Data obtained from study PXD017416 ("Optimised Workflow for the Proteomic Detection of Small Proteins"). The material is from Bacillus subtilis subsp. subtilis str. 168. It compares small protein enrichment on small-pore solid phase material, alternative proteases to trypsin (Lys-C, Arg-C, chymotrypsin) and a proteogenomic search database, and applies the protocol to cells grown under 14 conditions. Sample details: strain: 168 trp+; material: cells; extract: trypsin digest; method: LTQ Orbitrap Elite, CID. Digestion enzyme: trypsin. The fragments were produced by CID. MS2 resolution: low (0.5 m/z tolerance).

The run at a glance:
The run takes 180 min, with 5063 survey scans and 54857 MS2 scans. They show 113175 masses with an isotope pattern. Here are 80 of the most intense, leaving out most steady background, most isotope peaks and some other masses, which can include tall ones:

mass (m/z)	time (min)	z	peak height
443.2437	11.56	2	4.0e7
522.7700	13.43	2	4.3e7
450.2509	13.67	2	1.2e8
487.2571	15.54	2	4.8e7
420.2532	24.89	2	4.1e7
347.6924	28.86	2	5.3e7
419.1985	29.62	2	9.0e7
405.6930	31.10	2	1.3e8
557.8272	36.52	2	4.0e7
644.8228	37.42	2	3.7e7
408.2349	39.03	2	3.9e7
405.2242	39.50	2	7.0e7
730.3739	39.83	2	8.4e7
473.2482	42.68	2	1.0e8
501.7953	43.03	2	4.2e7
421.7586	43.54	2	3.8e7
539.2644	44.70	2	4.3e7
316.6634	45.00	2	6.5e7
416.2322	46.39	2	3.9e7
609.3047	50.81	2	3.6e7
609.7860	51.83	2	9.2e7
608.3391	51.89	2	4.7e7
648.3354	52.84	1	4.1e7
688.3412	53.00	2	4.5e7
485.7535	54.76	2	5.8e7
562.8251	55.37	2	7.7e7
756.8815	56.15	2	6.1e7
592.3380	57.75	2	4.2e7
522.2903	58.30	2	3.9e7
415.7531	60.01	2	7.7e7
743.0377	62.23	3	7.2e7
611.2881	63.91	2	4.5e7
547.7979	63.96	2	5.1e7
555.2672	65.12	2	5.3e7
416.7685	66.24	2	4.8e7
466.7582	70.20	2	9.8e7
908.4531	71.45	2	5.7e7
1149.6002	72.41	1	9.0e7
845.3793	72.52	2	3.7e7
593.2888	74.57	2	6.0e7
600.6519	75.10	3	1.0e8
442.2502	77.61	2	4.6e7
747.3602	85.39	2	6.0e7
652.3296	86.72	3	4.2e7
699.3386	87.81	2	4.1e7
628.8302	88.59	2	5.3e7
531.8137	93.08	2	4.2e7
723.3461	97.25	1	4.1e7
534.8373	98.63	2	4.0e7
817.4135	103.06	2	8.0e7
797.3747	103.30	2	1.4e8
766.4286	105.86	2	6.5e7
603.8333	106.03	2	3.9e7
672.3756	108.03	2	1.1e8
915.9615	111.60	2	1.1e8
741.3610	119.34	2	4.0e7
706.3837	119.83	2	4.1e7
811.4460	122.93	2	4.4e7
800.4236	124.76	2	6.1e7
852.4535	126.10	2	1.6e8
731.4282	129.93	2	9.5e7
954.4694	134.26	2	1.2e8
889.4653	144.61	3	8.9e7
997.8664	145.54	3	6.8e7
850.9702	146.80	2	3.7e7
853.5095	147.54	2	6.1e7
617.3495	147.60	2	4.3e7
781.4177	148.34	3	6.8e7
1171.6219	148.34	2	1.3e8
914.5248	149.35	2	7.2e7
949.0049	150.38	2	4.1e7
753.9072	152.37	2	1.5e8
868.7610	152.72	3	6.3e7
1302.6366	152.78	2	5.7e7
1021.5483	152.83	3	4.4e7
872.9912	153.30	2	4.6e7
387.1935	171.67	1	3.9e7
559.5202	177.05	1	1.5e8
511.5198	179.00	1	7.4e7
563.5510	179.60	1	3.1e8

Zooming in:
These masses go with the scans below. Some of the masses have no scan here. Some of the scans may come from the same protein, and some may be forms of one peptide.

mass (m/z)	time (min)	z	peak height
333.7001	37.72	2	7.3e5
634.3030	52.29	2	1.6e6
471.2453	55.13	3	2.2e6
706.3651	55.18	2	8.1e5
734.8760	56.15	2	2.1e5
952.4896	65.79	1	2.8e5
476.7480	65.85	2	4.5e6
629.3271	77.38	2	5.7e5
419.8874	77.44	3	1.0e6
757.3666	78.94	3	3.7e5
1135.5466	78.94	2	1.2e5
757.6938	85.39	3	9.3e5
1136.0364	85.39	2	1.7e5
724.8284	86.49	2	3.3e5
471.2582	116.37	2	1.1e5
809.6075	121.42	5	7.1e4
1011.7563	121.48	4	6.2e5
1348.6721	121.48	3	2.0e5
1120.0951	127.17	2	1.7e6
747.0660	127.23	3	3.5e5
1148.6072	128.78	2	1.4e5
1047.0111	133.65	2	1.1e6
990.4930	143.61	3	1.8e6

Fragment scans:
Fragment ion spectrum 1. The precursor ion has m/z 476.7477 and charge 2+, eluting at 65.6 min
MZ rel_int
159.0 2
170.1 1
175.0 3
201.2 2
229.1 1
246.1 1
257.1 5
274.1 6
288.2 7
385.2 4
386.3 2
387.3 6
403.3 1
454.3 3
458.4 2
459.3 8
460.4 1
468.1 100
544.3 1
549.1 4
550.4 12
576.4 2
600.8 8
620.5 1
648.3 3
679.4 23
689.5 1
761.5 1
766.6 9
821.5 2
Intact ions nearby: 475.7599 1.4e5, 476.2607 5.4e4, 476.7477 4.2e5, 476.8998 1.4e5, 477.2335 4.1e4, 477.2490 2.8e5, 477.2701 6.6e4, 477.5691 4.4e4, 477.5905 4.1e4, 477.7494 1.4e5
Ranked matches:
  WSEYVLR	0.99
Source protein: Surfactin synthase subunit 2 (srfAB, Q04747)
Fragment annotation:
175.0,y1+
288.2,y2+
387.3,y3+
550.4,y4+
679.4,y5+
766.6,y6+
274.1,b2+
385.2,b3-H2O+
648.3,b5-NH3+
468.1,parent-H2O++

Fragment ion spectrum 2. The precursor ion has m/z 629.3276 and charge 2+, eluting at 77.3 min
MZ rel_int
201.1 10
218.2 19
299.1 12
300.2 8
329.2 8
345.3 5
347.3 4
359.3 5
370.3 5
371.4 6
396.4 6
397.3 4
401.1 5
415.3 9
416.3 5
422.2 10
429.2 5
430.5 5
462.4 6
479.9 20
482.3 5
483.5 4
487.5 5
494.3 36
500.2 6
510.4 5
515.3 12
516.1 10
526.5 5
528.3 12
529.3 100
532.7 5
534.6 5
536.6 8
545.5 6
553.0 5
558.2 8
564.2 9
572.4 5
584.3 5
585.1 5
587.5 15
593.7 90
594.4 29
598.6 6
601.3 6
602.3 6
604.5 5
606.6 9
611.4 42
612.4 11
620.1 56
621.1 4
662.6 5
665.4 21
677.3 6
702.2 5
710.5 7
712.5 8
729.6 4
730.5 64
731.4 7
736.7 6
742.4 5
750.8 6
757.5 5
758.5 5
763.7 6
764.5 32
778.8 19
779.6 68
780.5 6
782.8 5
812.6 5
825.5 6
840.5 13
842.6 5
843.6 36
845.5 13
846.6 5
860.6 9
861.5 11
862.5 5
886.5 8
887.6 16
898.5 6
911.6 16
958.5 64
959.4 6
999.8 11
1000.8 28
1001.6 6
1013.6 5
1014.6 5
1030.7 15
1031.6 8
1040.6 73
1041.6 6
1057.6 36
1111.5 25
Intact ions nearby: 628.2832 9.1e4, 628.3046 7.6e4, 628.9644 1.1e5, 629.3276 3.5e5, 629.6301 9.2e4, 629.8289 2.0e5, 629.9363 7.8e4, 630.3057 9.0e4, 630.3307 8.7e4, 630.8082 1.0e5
Ranked matches:
  AEVDLHVFEAK	0.99
Source protein: Surfactin synthase subunit 2 (srfAB, Q04747)
Fragment annotation:
218.2,y2+
347.3,y3+
494.3,y4+
730.5,y6+
843.6,y7+
422.2,y7++
958.5,y8+
479.9,y8++
1057.6,y9+
529.3,y9++
593.7,y10++
201.1,b2+
415.3,b4+
528.3,b5+
665.4,b6+
764.5,b7+
911.6,b8+
1040.6,b9+
1111.5,b10+
329.2,y3-H2O+
712.5,y6-H2O+
825.5,y7-H2O+
510.4,b5-H2O+
620.1,parent-H2O++
731.4,y6+ 13C
959.4,y8+ 13C
1041.6,b9+ 13C

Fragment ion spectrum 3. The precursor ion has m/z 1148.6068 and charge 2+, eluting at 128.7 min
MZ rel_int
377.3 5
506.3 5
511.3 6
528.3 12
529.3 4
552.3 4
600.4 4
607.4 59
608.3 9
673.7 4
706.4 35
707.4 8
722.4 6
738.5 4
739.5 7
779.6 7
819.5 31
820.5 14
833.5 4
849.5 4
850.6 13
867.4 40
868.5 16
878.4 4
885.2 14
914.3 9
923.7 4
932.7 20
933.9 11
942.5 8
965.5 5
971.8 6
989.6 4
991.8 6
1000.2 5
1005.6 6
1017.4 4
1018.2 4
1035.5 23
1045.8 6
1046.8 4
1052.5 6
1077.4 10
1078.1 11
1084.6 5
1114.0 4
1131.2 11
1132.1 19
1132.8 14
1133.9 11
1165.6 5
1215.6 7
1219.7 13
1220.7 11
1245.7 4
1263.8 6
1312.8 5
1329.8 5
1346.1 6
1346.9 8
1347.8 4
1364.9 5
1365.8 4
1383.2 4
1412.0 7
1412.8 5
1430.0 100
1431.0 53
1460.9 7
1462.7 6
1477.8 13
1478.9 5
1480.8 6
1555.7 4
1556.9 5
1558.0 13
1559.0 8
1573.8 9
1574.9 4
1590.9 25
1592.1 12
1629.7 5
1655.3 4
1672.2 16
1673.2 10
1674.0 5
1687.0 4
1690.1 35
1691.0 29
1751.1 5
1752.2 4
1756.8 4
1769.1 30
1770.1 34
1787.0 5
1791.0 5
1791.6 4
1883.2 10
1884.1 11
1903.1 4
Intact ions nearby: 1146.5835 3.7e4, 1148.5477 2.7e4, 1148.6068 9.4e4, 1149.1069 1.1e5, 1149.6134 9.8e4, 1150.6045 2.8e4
Ranked matches:
  (cam)-AVADNPNQPLSSLLLVTETEK	0.80
  another sequence or form	0.20
Source protein: Surfactin synthase subunit 2 (srfAB, Q04747), if the peptide is right
Fragment annotation:
377.3,y3+
506.3,y4+
607.4,y5+
706.4,y6+
819.5,y7+
932.7,y8+
1045.8,y9+
1132.8,y10+
1219.7,y11+
1430.0,y13+
1558.0,y14+
779.6,y14++
1769.1,y16+
885.2,y16++
1883.2,y17+
1035.5,y19++
528.3,b5+
739.5,b7+
867.4,b8+
1077.4,b10+
1364.9,b13+
1477.8,b14+
1590.9,b15+
1690.1,b16+
1791.0,b17+
1412.0,y13-H2O+
1751.1,y16-H2O+
511.3,b5-NH3+
722.4,b7-NH3+
849.5,b8-H2O+
850.6,b8-NH3+
1460.9,b14-NH3+
1573.8,b15-NH3+
1903.1,b18-NH3+
1672.2,y15+ or b16-H2O+
529.3,b5+ 13C
707.4,y6+ 13C
820.5,y7+ 13C
868.5,b8+ 13C
1046.8,y9+ 13C
1133.9,y10+ 13C
1220.7,y11+ 13C
1365.8,b13+ 13C
1431.0,y13+ 13C
1478.9,b14+ 13C
1559.0,y14+ 13C
1574.9,b15-NH3+ 13C
1691.0,b16+ 13C
1752.2,y16-H2O+ 13C
1770.1,y16+ 13C
1884.1,y17+ 13C

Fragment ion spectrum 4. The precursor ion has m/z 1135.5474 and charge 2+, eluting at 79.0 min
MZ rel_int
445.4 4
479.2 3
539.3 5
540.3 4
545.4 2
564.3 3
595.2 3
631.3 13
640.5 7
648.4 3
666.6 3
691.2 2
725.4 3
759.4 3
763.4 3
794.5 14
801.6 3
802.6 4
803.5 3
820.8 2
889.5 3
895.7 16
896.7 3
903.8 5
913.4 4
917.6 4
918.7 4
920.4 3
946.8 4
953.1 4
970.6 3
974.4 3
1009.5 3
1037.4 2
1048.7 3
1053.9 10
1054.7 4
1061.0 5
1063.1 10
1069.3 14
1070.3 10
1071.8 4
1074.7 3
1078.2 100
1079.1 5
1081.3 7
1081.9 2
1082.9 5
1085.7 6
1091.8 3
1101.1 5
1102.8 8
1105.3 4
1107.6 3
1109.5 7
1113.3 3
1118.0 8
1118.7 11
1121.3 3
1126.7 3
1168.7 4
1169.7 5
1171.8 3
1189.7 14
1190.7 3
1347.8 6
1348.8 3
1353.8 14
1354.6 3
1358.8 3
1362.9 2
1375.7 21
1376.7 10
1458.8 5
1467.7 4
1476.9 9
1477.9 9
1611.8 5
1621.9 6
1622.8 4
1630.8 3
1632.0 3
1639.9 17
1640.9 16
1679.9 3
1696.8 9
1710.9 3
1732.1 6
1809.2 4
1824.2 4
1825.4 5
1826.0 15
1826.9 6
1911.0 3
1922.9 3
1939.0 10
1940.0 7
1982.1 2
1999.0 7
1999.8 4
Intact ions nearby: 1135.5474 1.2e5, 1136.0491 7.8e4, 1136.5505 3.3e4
Ranked matches:
  DRPAVTYNGQSWTYGELNAK	0.99
Source protein: Surfactin synthase subunit 2 (srfAB, Q04747) (or a close relative)
Fragment annotation:
445.4,y4+
631.3,y6+
794.5,y7+
895.7,y8+
1168.7,y10+
1353.8,y12+
1467.7,y13+
1630.8,y14+
1732.1,y15+
1999.0,y18+
1078.2,y19++
539.3,b5+
640.5,b6+
917.6,b8+
974.4,b9+
1102.8,b10+
1189.7,b11+
1375.7,b12+
1476.9,b13+
1639.9,b14+
1696.8,b15+
1826.0,b16+
1939.0,b17+
1982.1,y18-NH3+
1069.3,y19-H2O++
1085.7,b10-NH3+
1171.8,b11-H2O+
1358.8,b12-NH3+
1458.8,b13-H2O+
1621.9,b14-H2O+
1679.9,b15-NH3+
889.5,a8+
1074.7,a10+
1911.0,a17+
896.7,y8+ 13C
1190.7,b11+ 13C
1354.6,y12+ 13C
1376.7,b12+ 13C
1477.9,b13+ 13C
1640.9,b14+ 13C
1826.9,b16+ 13C
1940.0,b17+ 13C

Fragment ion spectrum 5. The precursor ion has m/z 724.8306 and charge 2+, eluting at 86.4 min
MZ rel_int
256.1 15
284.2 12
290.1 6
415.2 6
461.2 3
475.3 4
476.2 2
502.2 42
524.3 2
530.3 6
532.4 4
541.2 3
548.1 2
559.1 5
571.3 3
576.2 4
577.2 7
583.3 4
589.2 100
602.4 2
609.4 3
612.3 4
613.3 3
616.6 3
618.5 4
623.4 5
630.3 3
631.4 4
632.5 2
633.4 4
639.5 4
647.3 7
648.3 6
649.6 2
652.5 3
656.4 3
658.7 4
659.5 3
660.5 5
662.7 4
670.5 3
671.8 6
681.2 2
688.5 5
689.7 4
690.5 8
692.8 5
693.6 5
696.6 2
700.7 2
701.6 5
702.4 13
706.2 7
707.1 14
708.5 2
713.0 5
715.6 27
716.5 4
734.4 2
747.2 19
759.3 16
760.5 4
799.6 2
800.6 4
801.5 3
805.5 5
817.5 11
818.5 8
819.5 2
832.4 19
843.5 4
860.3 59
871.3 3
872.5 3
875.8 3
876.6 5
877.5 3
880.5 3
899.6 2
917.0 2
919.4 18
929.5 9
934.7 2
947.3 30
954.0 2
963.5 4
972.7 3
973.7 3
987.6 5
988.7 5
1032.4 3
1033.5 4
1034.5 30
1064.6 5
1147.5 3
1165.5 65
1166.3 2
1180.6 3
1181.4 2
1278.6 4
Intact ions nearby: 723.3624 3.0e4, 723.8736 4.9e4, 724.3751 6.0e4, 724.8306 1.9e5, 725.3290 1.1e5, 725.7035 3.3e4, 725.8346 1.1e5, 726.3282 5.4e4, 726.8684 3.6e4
Ranked matches:
  (cam)-ILMDC(cam)GISPDDR	0.90
Source protein: Surfactin synthase subunit 2 (srfAB, Q04747) (or a close relative)
Fragment annotation:
290.1,y2+
502.2,y4+
589.2,y5+
702.4,y6+
759.3,y7+
919.4,y8+
1034.5,y9+
1165.5,y10+
1278.6,y11+
284.2,b2+
415.2,b3+
530.3,b4+
747.2,b6+
860.3,b7+
947.3,b8+
1147.5,y10-H2O+
929.5,b8-H2O+
256.1,a2+
832.4,a7+
715.6,parent-H2O++
760.5,y7+ 13C

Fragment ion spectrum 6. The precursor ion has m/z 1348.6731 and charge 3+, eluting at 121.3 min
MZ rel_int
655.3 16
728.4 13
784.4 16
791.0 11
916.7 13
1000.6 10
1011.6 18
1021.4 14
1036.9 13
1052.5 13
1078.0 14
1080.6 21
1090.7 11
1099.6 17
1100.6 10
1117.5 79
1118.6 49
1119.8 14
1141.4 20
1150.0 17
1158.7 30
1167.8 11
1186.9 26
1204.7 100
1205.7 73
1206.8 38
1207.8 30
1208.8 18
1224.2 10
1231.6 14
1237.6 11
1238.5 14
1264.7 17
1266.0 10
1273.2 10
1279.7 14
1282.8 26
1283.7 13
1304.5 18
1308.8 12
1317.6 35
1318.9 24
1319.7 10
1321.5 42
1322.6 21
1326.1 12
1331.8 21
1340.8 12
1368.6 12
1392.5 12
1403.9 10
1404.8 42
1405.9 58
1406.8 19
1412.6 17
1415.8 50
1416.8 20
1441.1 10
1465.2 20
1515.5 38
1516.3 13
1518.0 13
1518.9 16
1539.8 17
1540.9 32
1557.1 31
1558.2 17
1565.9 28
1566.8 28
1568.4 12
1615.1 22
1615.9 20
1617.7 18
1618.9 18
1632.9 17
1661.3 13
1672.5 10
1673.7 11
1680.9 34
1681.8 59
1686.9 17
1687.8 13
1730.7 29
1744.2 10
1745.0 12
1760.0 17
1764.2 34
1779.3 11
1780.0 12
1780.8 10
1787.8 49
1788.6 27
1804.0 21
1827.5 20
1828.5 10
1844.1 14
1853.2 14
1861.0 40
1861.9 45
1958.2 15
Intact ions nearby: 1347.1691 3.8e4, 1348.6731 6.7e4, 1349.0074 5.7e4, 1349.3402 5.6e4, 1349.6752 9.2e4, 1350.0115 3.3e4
Ranked matches:
  NPLFNVMVTTENPDKEQLTLQNLSISPYEAHQGTSK	0.90
Source protein: Surfactin synthase subunit 2 (srfAB, Q04747)
Fragment annotation:
728.4,y7+
1204.7,y11+
1317.6,y12+
1404.8,y13+
1760.0,y16+
1615.1,y29++
1117.5,y10+ or b10+
1205.7,y11+ 13C

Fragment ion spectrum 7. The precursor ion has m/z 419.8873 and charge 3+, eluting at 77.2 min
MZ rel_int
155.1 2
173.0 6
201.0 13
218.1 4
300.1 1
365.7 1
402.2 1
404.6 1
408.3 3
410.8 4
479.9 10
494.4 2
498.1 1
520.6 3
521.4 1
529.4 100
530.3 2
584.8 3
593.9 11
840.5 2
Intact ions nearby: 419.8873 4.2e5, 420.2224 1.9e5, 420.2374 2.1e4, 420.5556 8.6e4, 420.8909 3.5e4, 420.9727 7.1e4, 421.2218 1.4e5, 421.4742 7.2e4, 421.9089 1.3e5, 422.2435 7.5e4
The same neutral mass as scan 2, at another charge and at about the same time. Recurring here: scan 2's b2+, y2+, y8++, y9++ and y10++.
Ranked matches:
  AEVDLHVFEAK	0.99
Source protein: Surfactin synthase subunit 2 (srfAB, Q04747)
Fragment annotation:
218.1,y2+
479.9,y8++
529.4,y9++
593.9,y10++
201.0,b2+
300.1,b3+
584.8,y10-H2O++
173.0,a2+

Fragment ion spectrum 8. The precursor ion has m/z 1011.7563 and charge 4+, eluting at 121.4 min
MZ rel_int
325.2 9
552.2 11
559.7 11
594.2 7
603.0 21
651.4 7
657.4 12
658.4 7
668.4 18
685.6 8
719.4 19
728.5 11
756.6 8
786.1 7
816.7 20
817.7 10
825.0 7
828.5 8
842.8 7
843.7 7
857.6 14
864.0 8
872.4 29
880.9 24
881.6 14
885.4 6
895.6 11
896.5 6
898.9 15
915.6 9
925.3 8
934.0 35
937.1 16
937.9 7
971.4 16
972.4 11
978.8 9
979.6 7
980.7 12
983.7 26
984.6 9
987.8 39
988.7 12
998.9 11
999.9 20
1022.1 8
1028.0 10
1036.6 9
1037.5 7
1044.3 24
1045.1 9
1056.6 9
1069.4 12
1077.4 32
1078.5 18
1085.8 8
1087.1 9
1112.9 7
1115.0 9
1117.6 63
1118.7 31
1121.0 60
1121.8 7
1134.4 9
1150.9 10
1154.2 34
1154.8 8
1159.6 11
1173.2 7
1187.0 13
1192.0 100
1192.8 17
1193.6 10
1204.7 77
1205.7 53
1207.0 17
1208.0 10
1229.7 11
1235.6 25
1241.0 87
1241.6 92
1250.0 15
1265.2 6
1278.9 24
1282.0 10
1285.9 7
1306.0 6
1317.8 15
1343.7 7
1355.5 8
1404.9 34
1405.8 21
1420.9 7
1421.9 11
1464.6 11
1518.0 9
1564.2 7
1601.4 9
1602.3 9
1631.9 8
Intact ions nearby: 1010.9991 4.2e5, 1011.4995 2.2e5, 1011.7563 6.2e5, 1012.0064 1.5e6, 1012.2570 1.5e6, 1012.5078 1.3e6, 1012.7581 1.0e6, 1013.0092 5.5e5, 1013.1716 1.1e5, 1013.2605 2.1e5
The same neutral mass as scan 6, in a different charge state and at about the same time. Recurring here: scan 6's y7+, y11+, y12+ and y13+.
Ranked matches:
  NPLFNVMVTTENPDKEQLTLQNLSISPYEAHQGTSK	0.99
Source protein: Surfactin synthase subunit 2 (srfAB, Q04747)
Fragment annotation:
657.4,y6+
728.5,y7+
857.6,y8+
1117.6,y10+
1204.7,y11+
603.0,y11++
1317.8,y12+
1404.9,y13+
1518.0,y14+
1631.9,y15+
937.1,y17++
987.8,y18++
825.0,y22+++
934.0,y25+++
1077.4,y29+++
1121.0,y30+++
1192.0,y32+++
1241.0,y33+++
325.2,b3+
685.6,b6+
915.6,b8+
1420.9,b25++
1229.7,b11-NH3+
1343.7,b12-NH3+
1134.4,b20-H2O++
1355.5,b24-H2O++
559.7,y10++ or b10++
816.7,y15++ or b7+
1044.3,y19++ or y28+++
1464.6,y26++ or b26++
658.4,y6+ 13C
1118.7,y10+ 13C
1205.7,y11+ 13C
1405.8,y13+ 13C

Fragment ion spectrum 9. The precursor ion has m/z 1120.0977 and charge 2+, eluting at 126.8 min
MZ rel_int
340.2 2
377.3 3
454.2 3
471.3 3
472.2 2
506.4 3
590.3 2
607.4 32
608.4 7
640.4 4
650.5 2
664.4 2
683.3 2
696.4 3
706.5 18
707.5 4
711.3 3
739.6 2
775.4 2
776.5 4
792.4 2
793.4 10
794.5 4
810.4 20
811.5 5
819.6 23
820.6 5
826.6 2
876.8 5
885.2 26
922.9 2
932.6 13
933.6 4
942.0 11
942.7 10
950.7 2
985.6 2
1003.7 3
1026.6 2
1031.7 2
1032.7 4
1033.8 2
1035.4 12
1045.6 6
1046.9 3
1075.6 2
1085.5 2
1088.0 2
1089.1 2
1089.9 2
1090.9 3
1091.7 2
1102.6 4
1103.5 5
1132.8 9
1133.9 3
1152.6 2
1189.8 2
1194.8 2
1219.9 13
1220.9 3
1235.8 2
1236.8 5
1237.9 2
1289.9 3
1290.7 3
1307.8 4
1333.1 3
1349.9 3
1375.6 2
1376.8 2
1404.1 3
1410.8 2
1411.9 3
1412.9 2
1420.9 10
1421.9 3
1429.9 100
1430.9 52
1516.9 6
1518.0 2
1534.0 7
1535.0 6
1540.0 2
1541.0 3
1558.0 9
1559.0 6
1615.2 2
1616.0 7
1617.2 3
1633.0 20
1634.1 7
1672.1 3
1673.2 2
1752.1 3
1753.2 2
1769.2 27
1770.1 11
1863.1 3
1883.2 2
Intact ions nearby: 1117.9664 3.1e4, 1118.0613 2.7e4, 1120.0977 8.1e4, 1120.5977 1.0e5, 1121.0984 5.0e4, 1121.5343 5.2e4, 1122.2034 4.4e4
Ranked matches:
  AVADNPNQPLSSLLLVTETEK	0.99
Source protein: Surfactin synthase subunit 2 (srfAB, Q04747)
Fragment annotation:
377.3,y3+
506.4,y4+
607.4,y5+
706.5,y6+
819.6,y7+
932.6,y8+
1045.6,y9+
1132.8,y10+
1219.9,y11+
1429.9,y13+
1558.0,y14+
1672.1,y15+
1769.2,y16+
885.2,y16++
1883.2,y17+
942.0,y17++
1035.4,y19++
471.3,b5+
810.4,b8+
1194.8,b12+
1307.8,b13+
1420.9,b14+
1534.0,b15+
1633.0,b16+
1863.1,b18+
590.3,y5-NH3+
1411.9,y13-H2O+
1540.0,y14-H2O+
1541.0,y14-NH3+
1752.1,y16-NH3+
664.4,b7-H2O+
793.4,b8-NH3+
1290.7,b13-NH3+
1516.9,b15-NH3+
1616.0,b16-NH3+
608.4,y5+ 13C
707.5,y6+ 13C
794.5,b8-NH3+ 13C
811.5,b8+ 13C
820.6,y7+ 13C
933.6,y8+ 13C
1133.9,y10+ 13C
1220.9,y11+ 13C
1421.9,b14+ 13C
1430.9,y13+ 13C
1518.0,b15-NH3+ 13C
1535.0,b15+ 13C
1559.0,y14+ 13C
1617.2,b16-NH3+ 13C
1634.1,b16+ 13C
1673.2,y15+ 13C
1753.2,y16-NH3+ 13C
1770.1,y16+ 13C

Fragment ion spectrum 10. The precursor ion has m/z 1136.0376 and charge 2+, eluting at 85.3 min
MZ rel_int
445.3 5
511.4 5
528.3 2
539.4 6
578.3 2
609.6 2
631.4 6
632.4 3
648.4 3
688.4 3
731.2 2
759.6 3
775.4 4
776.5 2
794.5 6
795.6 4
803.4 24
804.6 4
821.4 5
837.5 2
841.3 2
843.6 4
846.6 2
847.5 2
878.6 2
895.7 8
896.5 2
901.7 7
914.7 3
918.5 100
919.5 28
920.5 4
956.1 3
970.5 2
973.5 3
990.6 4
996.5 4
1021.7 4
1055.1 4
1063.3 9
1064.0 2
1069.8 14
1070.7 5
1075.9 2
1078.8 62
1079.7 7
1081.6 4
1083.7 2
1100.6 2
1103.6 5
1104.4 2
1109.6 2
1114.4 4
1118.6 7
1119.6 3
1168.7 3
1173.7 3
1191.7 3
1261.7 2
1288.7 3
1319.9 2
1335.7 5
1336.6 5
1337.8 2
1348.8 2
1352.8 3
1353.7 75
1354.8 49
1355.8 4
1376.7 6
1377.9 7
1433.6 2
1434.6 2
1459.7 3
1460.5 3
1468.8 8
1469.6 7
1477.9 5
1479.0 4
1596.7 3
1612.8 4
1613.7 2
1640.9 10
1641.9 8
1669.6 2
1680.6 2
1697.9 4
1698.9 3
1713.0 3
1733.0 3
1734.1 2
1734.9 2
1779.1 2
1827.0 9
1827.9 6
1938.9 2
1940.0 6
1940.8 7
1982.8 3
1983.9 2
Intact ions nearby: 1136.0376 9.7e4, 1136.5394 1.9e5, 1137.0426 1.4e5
Against scan 4, the neutral mass is about 0.98 Da heavier. Shared peaks include scan 4's b5+, y4+, y6+, y7+, y8+, y10+ and y12+.
Ranked matches:
  DRPAVTYN(deam)GQSWTYGELNAK	0.99
Source protein: Surfactin synthase subunit 2 (srfAB, Q04747) (or a close relative)
Fragment annotation:
445.3,y4+
631.4,y6+
794.5,y7+
895.7,y8+
1081.6,y9+
1168.7,y10+
1353.7,y12+
1468.8,y13+
1733.0,y15+
1078.8,y19++
539.4,b5+
803.4,b7+
918.5,b8+
1103.6,b10+
1376.7,b12+
1640.9,b14+
1697.9,b15+
1827.0,b16+
1940.0,b17+
1063.3,b19++
878.6,y8-NH3+
1335.7,y12-H2O+
1069.8,y19-H2O++
1173.7,b11-NH3+
1459.7,b13-H2O+
511.4,a5+
632.4,y6+ 13C
804.6,b7+ 13C
896.5,y8+ 13C
919.5,b8+ 13C
1354.8,y12+ 13C
1377.9,b12+ 13C
1469.6,y13+ 13C
1641.9,b14+ 13C
1698.9,b15+ 13C
1734.1,y15+ 13C
1827.9,b16+ 13C
1940.8,b17+ 13C

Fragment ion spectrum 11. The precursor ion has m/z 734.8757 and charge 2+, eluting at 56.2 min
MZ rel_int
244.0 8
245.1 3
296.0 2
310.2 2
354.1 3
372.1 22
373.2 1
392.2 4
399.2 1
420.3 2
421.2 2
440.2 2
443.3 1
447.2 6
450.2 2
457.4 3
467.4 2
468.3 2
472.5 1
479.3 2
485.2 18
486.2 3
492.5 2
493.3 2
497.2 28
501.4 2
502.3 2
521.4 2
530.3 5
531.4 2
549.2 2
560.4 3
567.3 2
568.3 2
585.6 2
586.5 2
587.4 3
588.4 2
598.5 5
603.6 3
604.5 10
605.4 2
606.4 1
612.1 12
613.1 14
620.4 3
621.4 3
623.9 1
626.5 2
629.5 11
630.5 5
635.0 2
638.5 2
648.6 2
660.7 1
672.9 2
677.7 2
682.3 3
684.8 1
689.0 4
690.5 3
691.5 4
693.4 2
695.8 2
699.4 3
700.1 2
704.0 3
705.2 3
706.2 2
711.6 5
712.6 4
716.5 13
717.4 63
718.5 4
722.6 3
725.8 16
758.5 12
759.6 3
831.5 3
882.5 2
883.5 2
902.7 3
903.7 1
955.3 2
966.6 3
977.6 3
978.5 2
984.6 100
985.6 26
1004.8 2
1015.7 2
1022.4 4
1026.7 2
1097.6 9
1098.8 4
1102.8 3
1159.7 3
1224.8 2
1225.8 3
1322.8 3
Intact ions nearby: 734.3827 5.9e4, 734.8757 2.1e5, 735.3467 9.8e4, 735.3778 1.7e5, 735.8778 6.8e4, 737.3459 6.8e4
Ranked matches:
  (cam)-GEQLPEPTLHYK	0.55
  GE(cam)QLPEPTLHYK	0.10
  another sequence or form	0.35
Localization is not certain.
Source protein: Surfactin synthase subunit 2 (srfAB, Q04747), if the peptide is right
Fragment annotation, assuming the first:
310.2,y2+
447.2,y3+
560.4,y4+
758.5,y6+
984.6,y8+
1097.6,y9+
1225.8,y10+
244.0,b2+
372.1,b3+
485.2,b4+
1022.4,b9+
1159.7,b10+
604.5,y10-H2O++
354.1,b3-H2O+
467.4,b4-H2O+
468.3,b4-NH3+
725.8,parent-H2O++
373.2,b3+ 13C
486.2,b4+ 13C
759.6,y6+ 13C
985.6,y8+ 13C
1098.8,y9+ 13C

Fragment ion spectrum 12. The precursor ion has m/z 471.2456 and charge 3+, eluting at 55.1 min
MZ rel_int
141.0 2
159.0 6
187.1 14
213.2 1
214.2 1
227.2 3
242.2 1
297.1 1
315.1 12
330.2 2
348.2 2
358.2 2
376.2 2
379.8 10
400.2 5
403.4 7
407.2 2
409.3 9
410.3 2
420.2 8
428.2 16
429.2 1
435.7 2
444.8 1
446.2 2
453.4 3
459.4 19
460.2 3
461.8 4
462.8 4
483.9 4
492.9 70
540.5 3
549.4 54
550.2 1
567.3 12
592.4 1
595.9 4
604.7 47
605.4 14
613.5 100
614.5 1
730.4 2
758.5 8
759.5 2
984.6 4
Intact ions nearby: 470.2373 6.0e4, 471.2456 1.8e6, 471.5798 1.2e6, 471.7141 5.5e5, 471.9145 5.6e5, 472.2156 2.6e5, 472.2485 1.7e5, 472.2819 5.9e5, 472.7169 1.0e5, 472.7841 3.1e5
Ranked matches:
  GEQLPEPTLHYK	0.90
Source protein: Surfactin synthase subunit 2 (srfAB, Q04747)
Fragment annotation:
758.5,y6+
379.8,y6++
984.6,y8+
492.9,y8++
549.4,y9++
613.5,y10++
409.3,y10+++
187.1,b2+
315.1,b3+
428.2,b4+
159.0,a2+
400.2,a4+
759.5,y6+ 13C

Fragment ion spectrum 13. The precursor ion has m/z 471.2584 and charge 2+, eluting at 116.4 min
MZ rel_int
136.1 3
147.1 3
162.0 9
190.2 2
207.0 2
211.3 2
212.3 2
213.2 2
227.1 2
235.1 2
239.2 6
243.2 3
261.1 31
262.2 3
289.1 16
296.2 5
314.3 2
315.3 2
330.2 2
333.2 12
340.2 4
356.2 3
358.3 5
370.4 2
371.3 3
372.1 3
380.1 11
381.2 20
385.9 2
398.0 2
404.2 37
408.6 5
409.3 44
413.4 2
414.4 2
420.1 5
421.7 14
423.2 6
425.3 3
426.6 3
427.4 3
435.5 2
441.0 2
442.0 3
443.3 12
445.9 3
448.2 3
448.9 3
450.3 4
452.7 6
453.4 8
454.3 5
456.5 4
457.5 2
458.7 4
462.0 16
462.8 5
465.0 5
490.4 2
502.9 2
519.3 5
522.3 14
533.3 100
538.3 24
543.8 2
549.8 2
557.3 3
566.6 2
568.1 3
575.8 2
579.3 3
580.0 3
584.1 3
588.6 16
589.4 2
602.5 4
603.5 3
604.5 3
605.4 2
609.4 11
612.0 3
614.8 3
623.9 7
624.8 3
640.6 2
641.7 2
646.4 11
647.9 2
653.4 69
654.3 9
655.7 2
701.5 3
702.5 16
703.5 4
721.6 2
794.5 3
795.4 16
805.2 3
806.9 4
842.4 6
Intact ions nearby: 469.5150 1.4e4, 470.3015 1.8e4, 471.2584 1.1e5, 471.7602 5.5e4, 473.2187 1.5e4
Ranked matches:
  (pyro)-QALLEAWK	0.99
Source protein: Surfactin synthase subunit 2 (srfAB, Q04747) (or a close relative)
Fragment annotation:
147.1,y1+
333.2,y2+
404.2,y3+
533.3,y4+
646.4,y5+
380.1,y6++
296.2,b3+
409.3,b4+
538.3,b5+
609.4,b6+
795.4,b7+
462.0,parent-H2O++

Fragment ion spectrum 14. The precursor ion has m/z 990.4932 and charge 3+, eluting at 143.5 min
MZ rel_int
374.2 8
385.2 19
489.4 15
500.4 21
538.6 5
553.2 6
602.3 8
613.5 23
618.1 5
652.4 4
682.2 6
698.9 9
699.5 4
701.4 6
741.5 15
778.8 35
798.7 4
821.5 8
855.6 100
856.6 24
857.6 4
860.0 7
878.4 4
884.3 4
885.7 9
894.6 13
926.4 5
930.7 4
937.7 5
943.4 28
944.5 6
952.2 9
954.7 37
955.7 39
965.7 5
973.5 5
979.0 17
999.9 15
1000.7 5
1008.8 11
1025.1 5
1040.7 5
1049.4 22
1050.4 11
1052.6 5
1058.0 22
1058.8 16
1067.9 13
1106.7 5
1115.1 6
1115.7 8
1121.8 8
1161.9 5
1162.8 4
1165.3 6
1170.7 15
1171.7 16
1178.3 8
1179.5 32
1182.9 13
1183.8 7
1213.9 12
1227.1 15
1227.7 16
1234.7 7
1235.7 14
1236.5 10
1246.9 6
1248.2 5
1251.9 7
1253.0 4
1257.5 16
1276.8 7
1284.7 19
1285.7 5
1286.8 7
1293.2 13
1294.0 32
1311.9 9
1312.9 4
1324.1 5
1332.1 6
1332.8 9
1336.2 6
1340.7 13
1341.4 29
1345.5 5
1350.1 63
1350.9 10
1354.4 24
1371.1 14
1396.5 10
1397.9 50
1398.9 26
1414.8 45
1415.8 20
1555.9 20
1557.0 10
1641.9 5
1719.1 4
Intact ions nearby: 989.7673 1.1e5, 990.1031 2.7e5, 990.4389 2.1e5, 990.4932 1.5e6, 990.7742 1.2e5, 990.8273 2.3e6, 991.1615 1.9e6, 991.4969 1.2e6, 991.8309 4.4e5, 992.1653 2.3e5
Ranked matches:
  QTNLSALEHQEYPFEDLVNQLDLPR	0.99
Source protein: Surfactin synthase subunit 2 (srfAB, Q04747)
Fragment annotation:
385.2,y3+
500.4,y4+
613.5,y5+
741.5,y6+
855.6,y7+
954.7,y8+
1067.9,y9+
1182.9,y10+
1311.9,y11+
1555.9,y13+
778.8,y13++
1719.1,y14+
860.0,y14++
1121.8,y18++
1178.3,y19++
1213.9,y20++
1257.5,y21++
1371.1,y23++
857.6,b8+
1414.8,b12+
894.6,b15++
952.2,b16++
1008.8,b17++
1058.0,b18++
1115.1,b19++
1179.5,b20++
1235.7,b21++
1293.2,b22++
1350.1,b23++
937.7,y8-NH3+
1248.2,y21-H2O++
1234.7,b11-NH3+
698.9,b12-H2O++
1641.9,b14-NH3+
885.7,b15-H2O++
1049.4,b18-H2O++
856.6,y7+ 13C
1183.8,y10+ 13C
1312.9,y11+ 13C
1415.8,b12+ 13C
1557.0,y13+ 13C

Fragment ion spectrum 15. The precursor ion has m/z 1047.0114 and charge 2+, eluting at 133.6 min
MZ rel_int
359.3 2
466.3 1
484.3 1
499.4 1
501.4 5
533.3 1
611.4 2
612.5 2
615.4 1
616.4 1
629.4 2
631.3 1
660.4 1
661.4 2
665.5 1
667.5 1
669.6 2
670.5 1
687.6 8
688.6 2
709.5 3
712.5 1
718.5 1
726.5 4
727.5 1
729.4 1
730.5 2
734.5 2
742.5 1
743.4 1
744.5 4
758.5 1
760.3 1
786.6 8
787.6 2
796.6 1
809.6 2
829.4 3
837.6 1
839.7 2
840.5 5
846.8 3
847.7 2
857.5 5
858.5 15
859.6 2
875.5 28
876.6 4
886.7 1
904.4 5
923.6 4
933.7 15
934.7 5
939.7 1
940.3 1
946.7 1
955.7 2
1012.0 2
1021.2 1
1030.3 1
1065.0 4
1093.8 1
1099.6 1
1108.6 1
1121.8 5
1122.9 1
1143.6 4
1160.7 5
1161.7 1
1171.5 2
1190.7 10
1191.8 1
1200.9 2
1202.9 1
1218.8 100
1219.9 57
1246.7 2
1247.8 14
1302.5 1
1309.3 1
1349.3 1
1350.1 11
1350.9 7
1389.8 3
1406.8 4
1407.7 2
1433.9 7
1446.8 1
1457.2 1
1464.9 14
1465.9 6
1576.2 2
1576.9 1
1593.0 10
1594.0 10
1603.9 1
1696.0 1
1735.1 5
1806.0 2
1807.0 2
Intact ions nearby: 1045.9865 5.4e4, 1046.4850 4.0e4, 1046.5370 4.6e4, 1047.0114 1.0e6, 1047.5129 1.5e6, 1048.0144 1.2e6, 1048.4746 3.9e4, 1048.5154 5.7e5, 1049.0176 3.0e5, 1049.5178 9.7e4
Ranked matches:
  TNADVQDMPGMFVNTLALR	0.99
Source protein: Surfactin synthase subunit 2 (srfAB, Q04747)
Fragment annotation:
359.3,y3+
687.6,y6+
786.6,y7+
933.7,y8+
1121.8,y10+
1218.8,y11+
1464.9,y13+
1593.0,y14+
846.8,y15++
501.4,b5+
629.4,b6+
744.5,b7+
875.5,b8+
1160.7,b11+
1406.8,b13+
726.5,b7-H2O+
857.5,b8-H2O+
858.5,b8-NH3+
1143.6,b11-NH3+
1389.8,b13-NH3+
688.6,y6+ 13C
787.6,y7+ 13C
859.6,b8-NH3+ 13C
876.6,b8+ 13C
934.7,y8+ 13C
1122.9,y10+ 13C
1161.7,b11+ 13C
1219.9,y11+ 13C
1407.7,b13+ 13C
1465.9,y13+ 13C
1594.0,y14+ 13C

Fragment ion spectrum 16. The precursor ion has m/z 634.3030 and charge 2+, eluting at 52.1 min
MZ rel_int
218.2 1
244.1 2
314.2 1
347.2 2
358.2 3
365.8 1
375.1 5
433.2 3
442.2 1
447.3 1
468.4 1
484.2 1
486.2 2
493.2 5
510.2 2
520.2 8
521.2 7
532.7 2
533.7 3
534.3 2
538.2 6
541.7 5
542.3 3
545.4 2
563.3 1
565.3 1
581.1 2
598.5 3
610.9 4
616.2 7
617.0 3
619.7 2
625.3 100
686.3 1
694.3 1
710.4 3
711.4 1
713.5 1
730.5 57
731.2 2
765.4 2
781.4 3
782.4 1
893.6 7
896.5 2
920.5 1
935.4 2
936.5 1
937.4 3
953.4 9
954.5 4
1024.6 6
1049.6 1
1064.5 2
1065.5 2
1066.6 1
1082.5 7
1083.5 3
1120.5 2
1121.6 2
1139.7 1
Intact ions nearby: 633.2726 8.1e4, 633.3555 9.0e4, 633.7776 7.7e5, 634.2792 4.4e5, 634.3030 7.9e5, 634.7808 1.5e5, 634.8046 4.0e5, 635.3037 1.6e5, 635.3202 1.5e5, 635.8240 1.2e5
Ranked matches:
  QDMYPLSSAQK	0.99
Source protein: Surfactin synthase subunit 2 (srfAB, Q04747)
Fragment annotation:
433.2,y4+
730.5,y7+
893.6,y8+
1024.6,y9+
375.1,b3+
538.2,b4+
358.2,b3-NH3+
520.2,y5+ or b4-H2O+
625.3,parent-H2O++

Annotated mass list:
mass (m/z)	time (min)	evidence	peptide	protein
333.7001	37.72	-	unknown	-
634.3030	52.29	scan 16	QDMYPLSSAQK	srfAB
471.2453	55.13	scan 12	GEQLPEPTLHYK	srfAB
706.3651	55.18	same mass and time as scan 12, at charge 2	GEQLPEPTLHYK	srfAB
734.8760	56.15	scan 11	(cam)-GEQLPEPTLHYK (uncertain)	srfAB, if the peptide is right
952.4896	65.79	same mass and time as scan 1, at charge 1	WSEYVLR	srfAB
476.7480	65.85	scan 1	WSEYVLR	srfAB
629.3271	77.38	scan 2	AEVDLHVFEAK	srfAB
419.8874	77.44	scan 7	AEVDLHVFEAK	srfAB
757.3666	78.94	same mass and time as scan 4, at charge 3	DRPAVTYNGQSWTYGELNAK	srfAB (or a close relative)
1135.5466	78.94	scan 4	DRPAVTYNGQSWTYGELNAK	srfAB (or a close relative)
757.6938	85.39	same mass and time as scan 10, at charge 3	DRPAVTYN(deam)GQSWTYGELNAK	srfAB (or a close relative)
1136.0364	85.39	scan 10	DRPAVTYN(deam)GQSWTYGELNAK	srfAB (or a close relative)
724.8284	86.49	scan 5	(cam)-ILMDC(cam)GISPDDR	srfAB (or a close relative)
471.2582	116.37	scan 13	(pyro)-QALLEAWK	srfAB (or a close relative)
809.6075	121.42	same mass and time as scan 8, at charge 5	NPLFNVMVTTENPDKEQLTLQNLSISPYEAHQGTSK	srfAB
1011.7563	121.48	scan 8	NPLFNVMVTTENPDKEQLTLQNLSISPYEAHQGTSK	srfAB
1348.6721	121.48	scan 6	NPLFNVMVTTENPDKEQLTLQNLSISPYEAHQGTSK	srfAB
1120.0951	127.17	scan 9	AVADNPNQPLSSLLLVTETEK	srfAB
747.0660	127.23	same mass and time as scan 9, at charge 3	AVADNPNQPLSSLLLVTETEK	srfAB
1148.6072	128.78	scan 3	(cam)-AVADNPNQPLSSLLLVTETEK (uncertain)	srfAB, if the peptide is right
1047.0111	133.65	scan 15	TNADVQDMPGMFVNTLALR	srfAB
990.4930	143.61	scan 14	QTNLSALEHQEYPFEDLVNQLDLPR	srfAB

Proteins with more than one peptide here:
- Scans 1, 2, 4, 5, 6, 7, 8, 9, 10, 12, 13, 14, 15 and 16: 11 peptides of Surfactin synthase subunit 2 (srfAB, Q04747). These scans cover residues 2094-2104, 2169-2179, 2243-2254, 2360-2378, 2396-2420, 2425-2460, 2493-2499, 2503-2531, 2556-2575 and 2582-2593 of its 3583 residues. 3 of the peptides could also come from a close relative. Scans 3 and 11 may belong here too.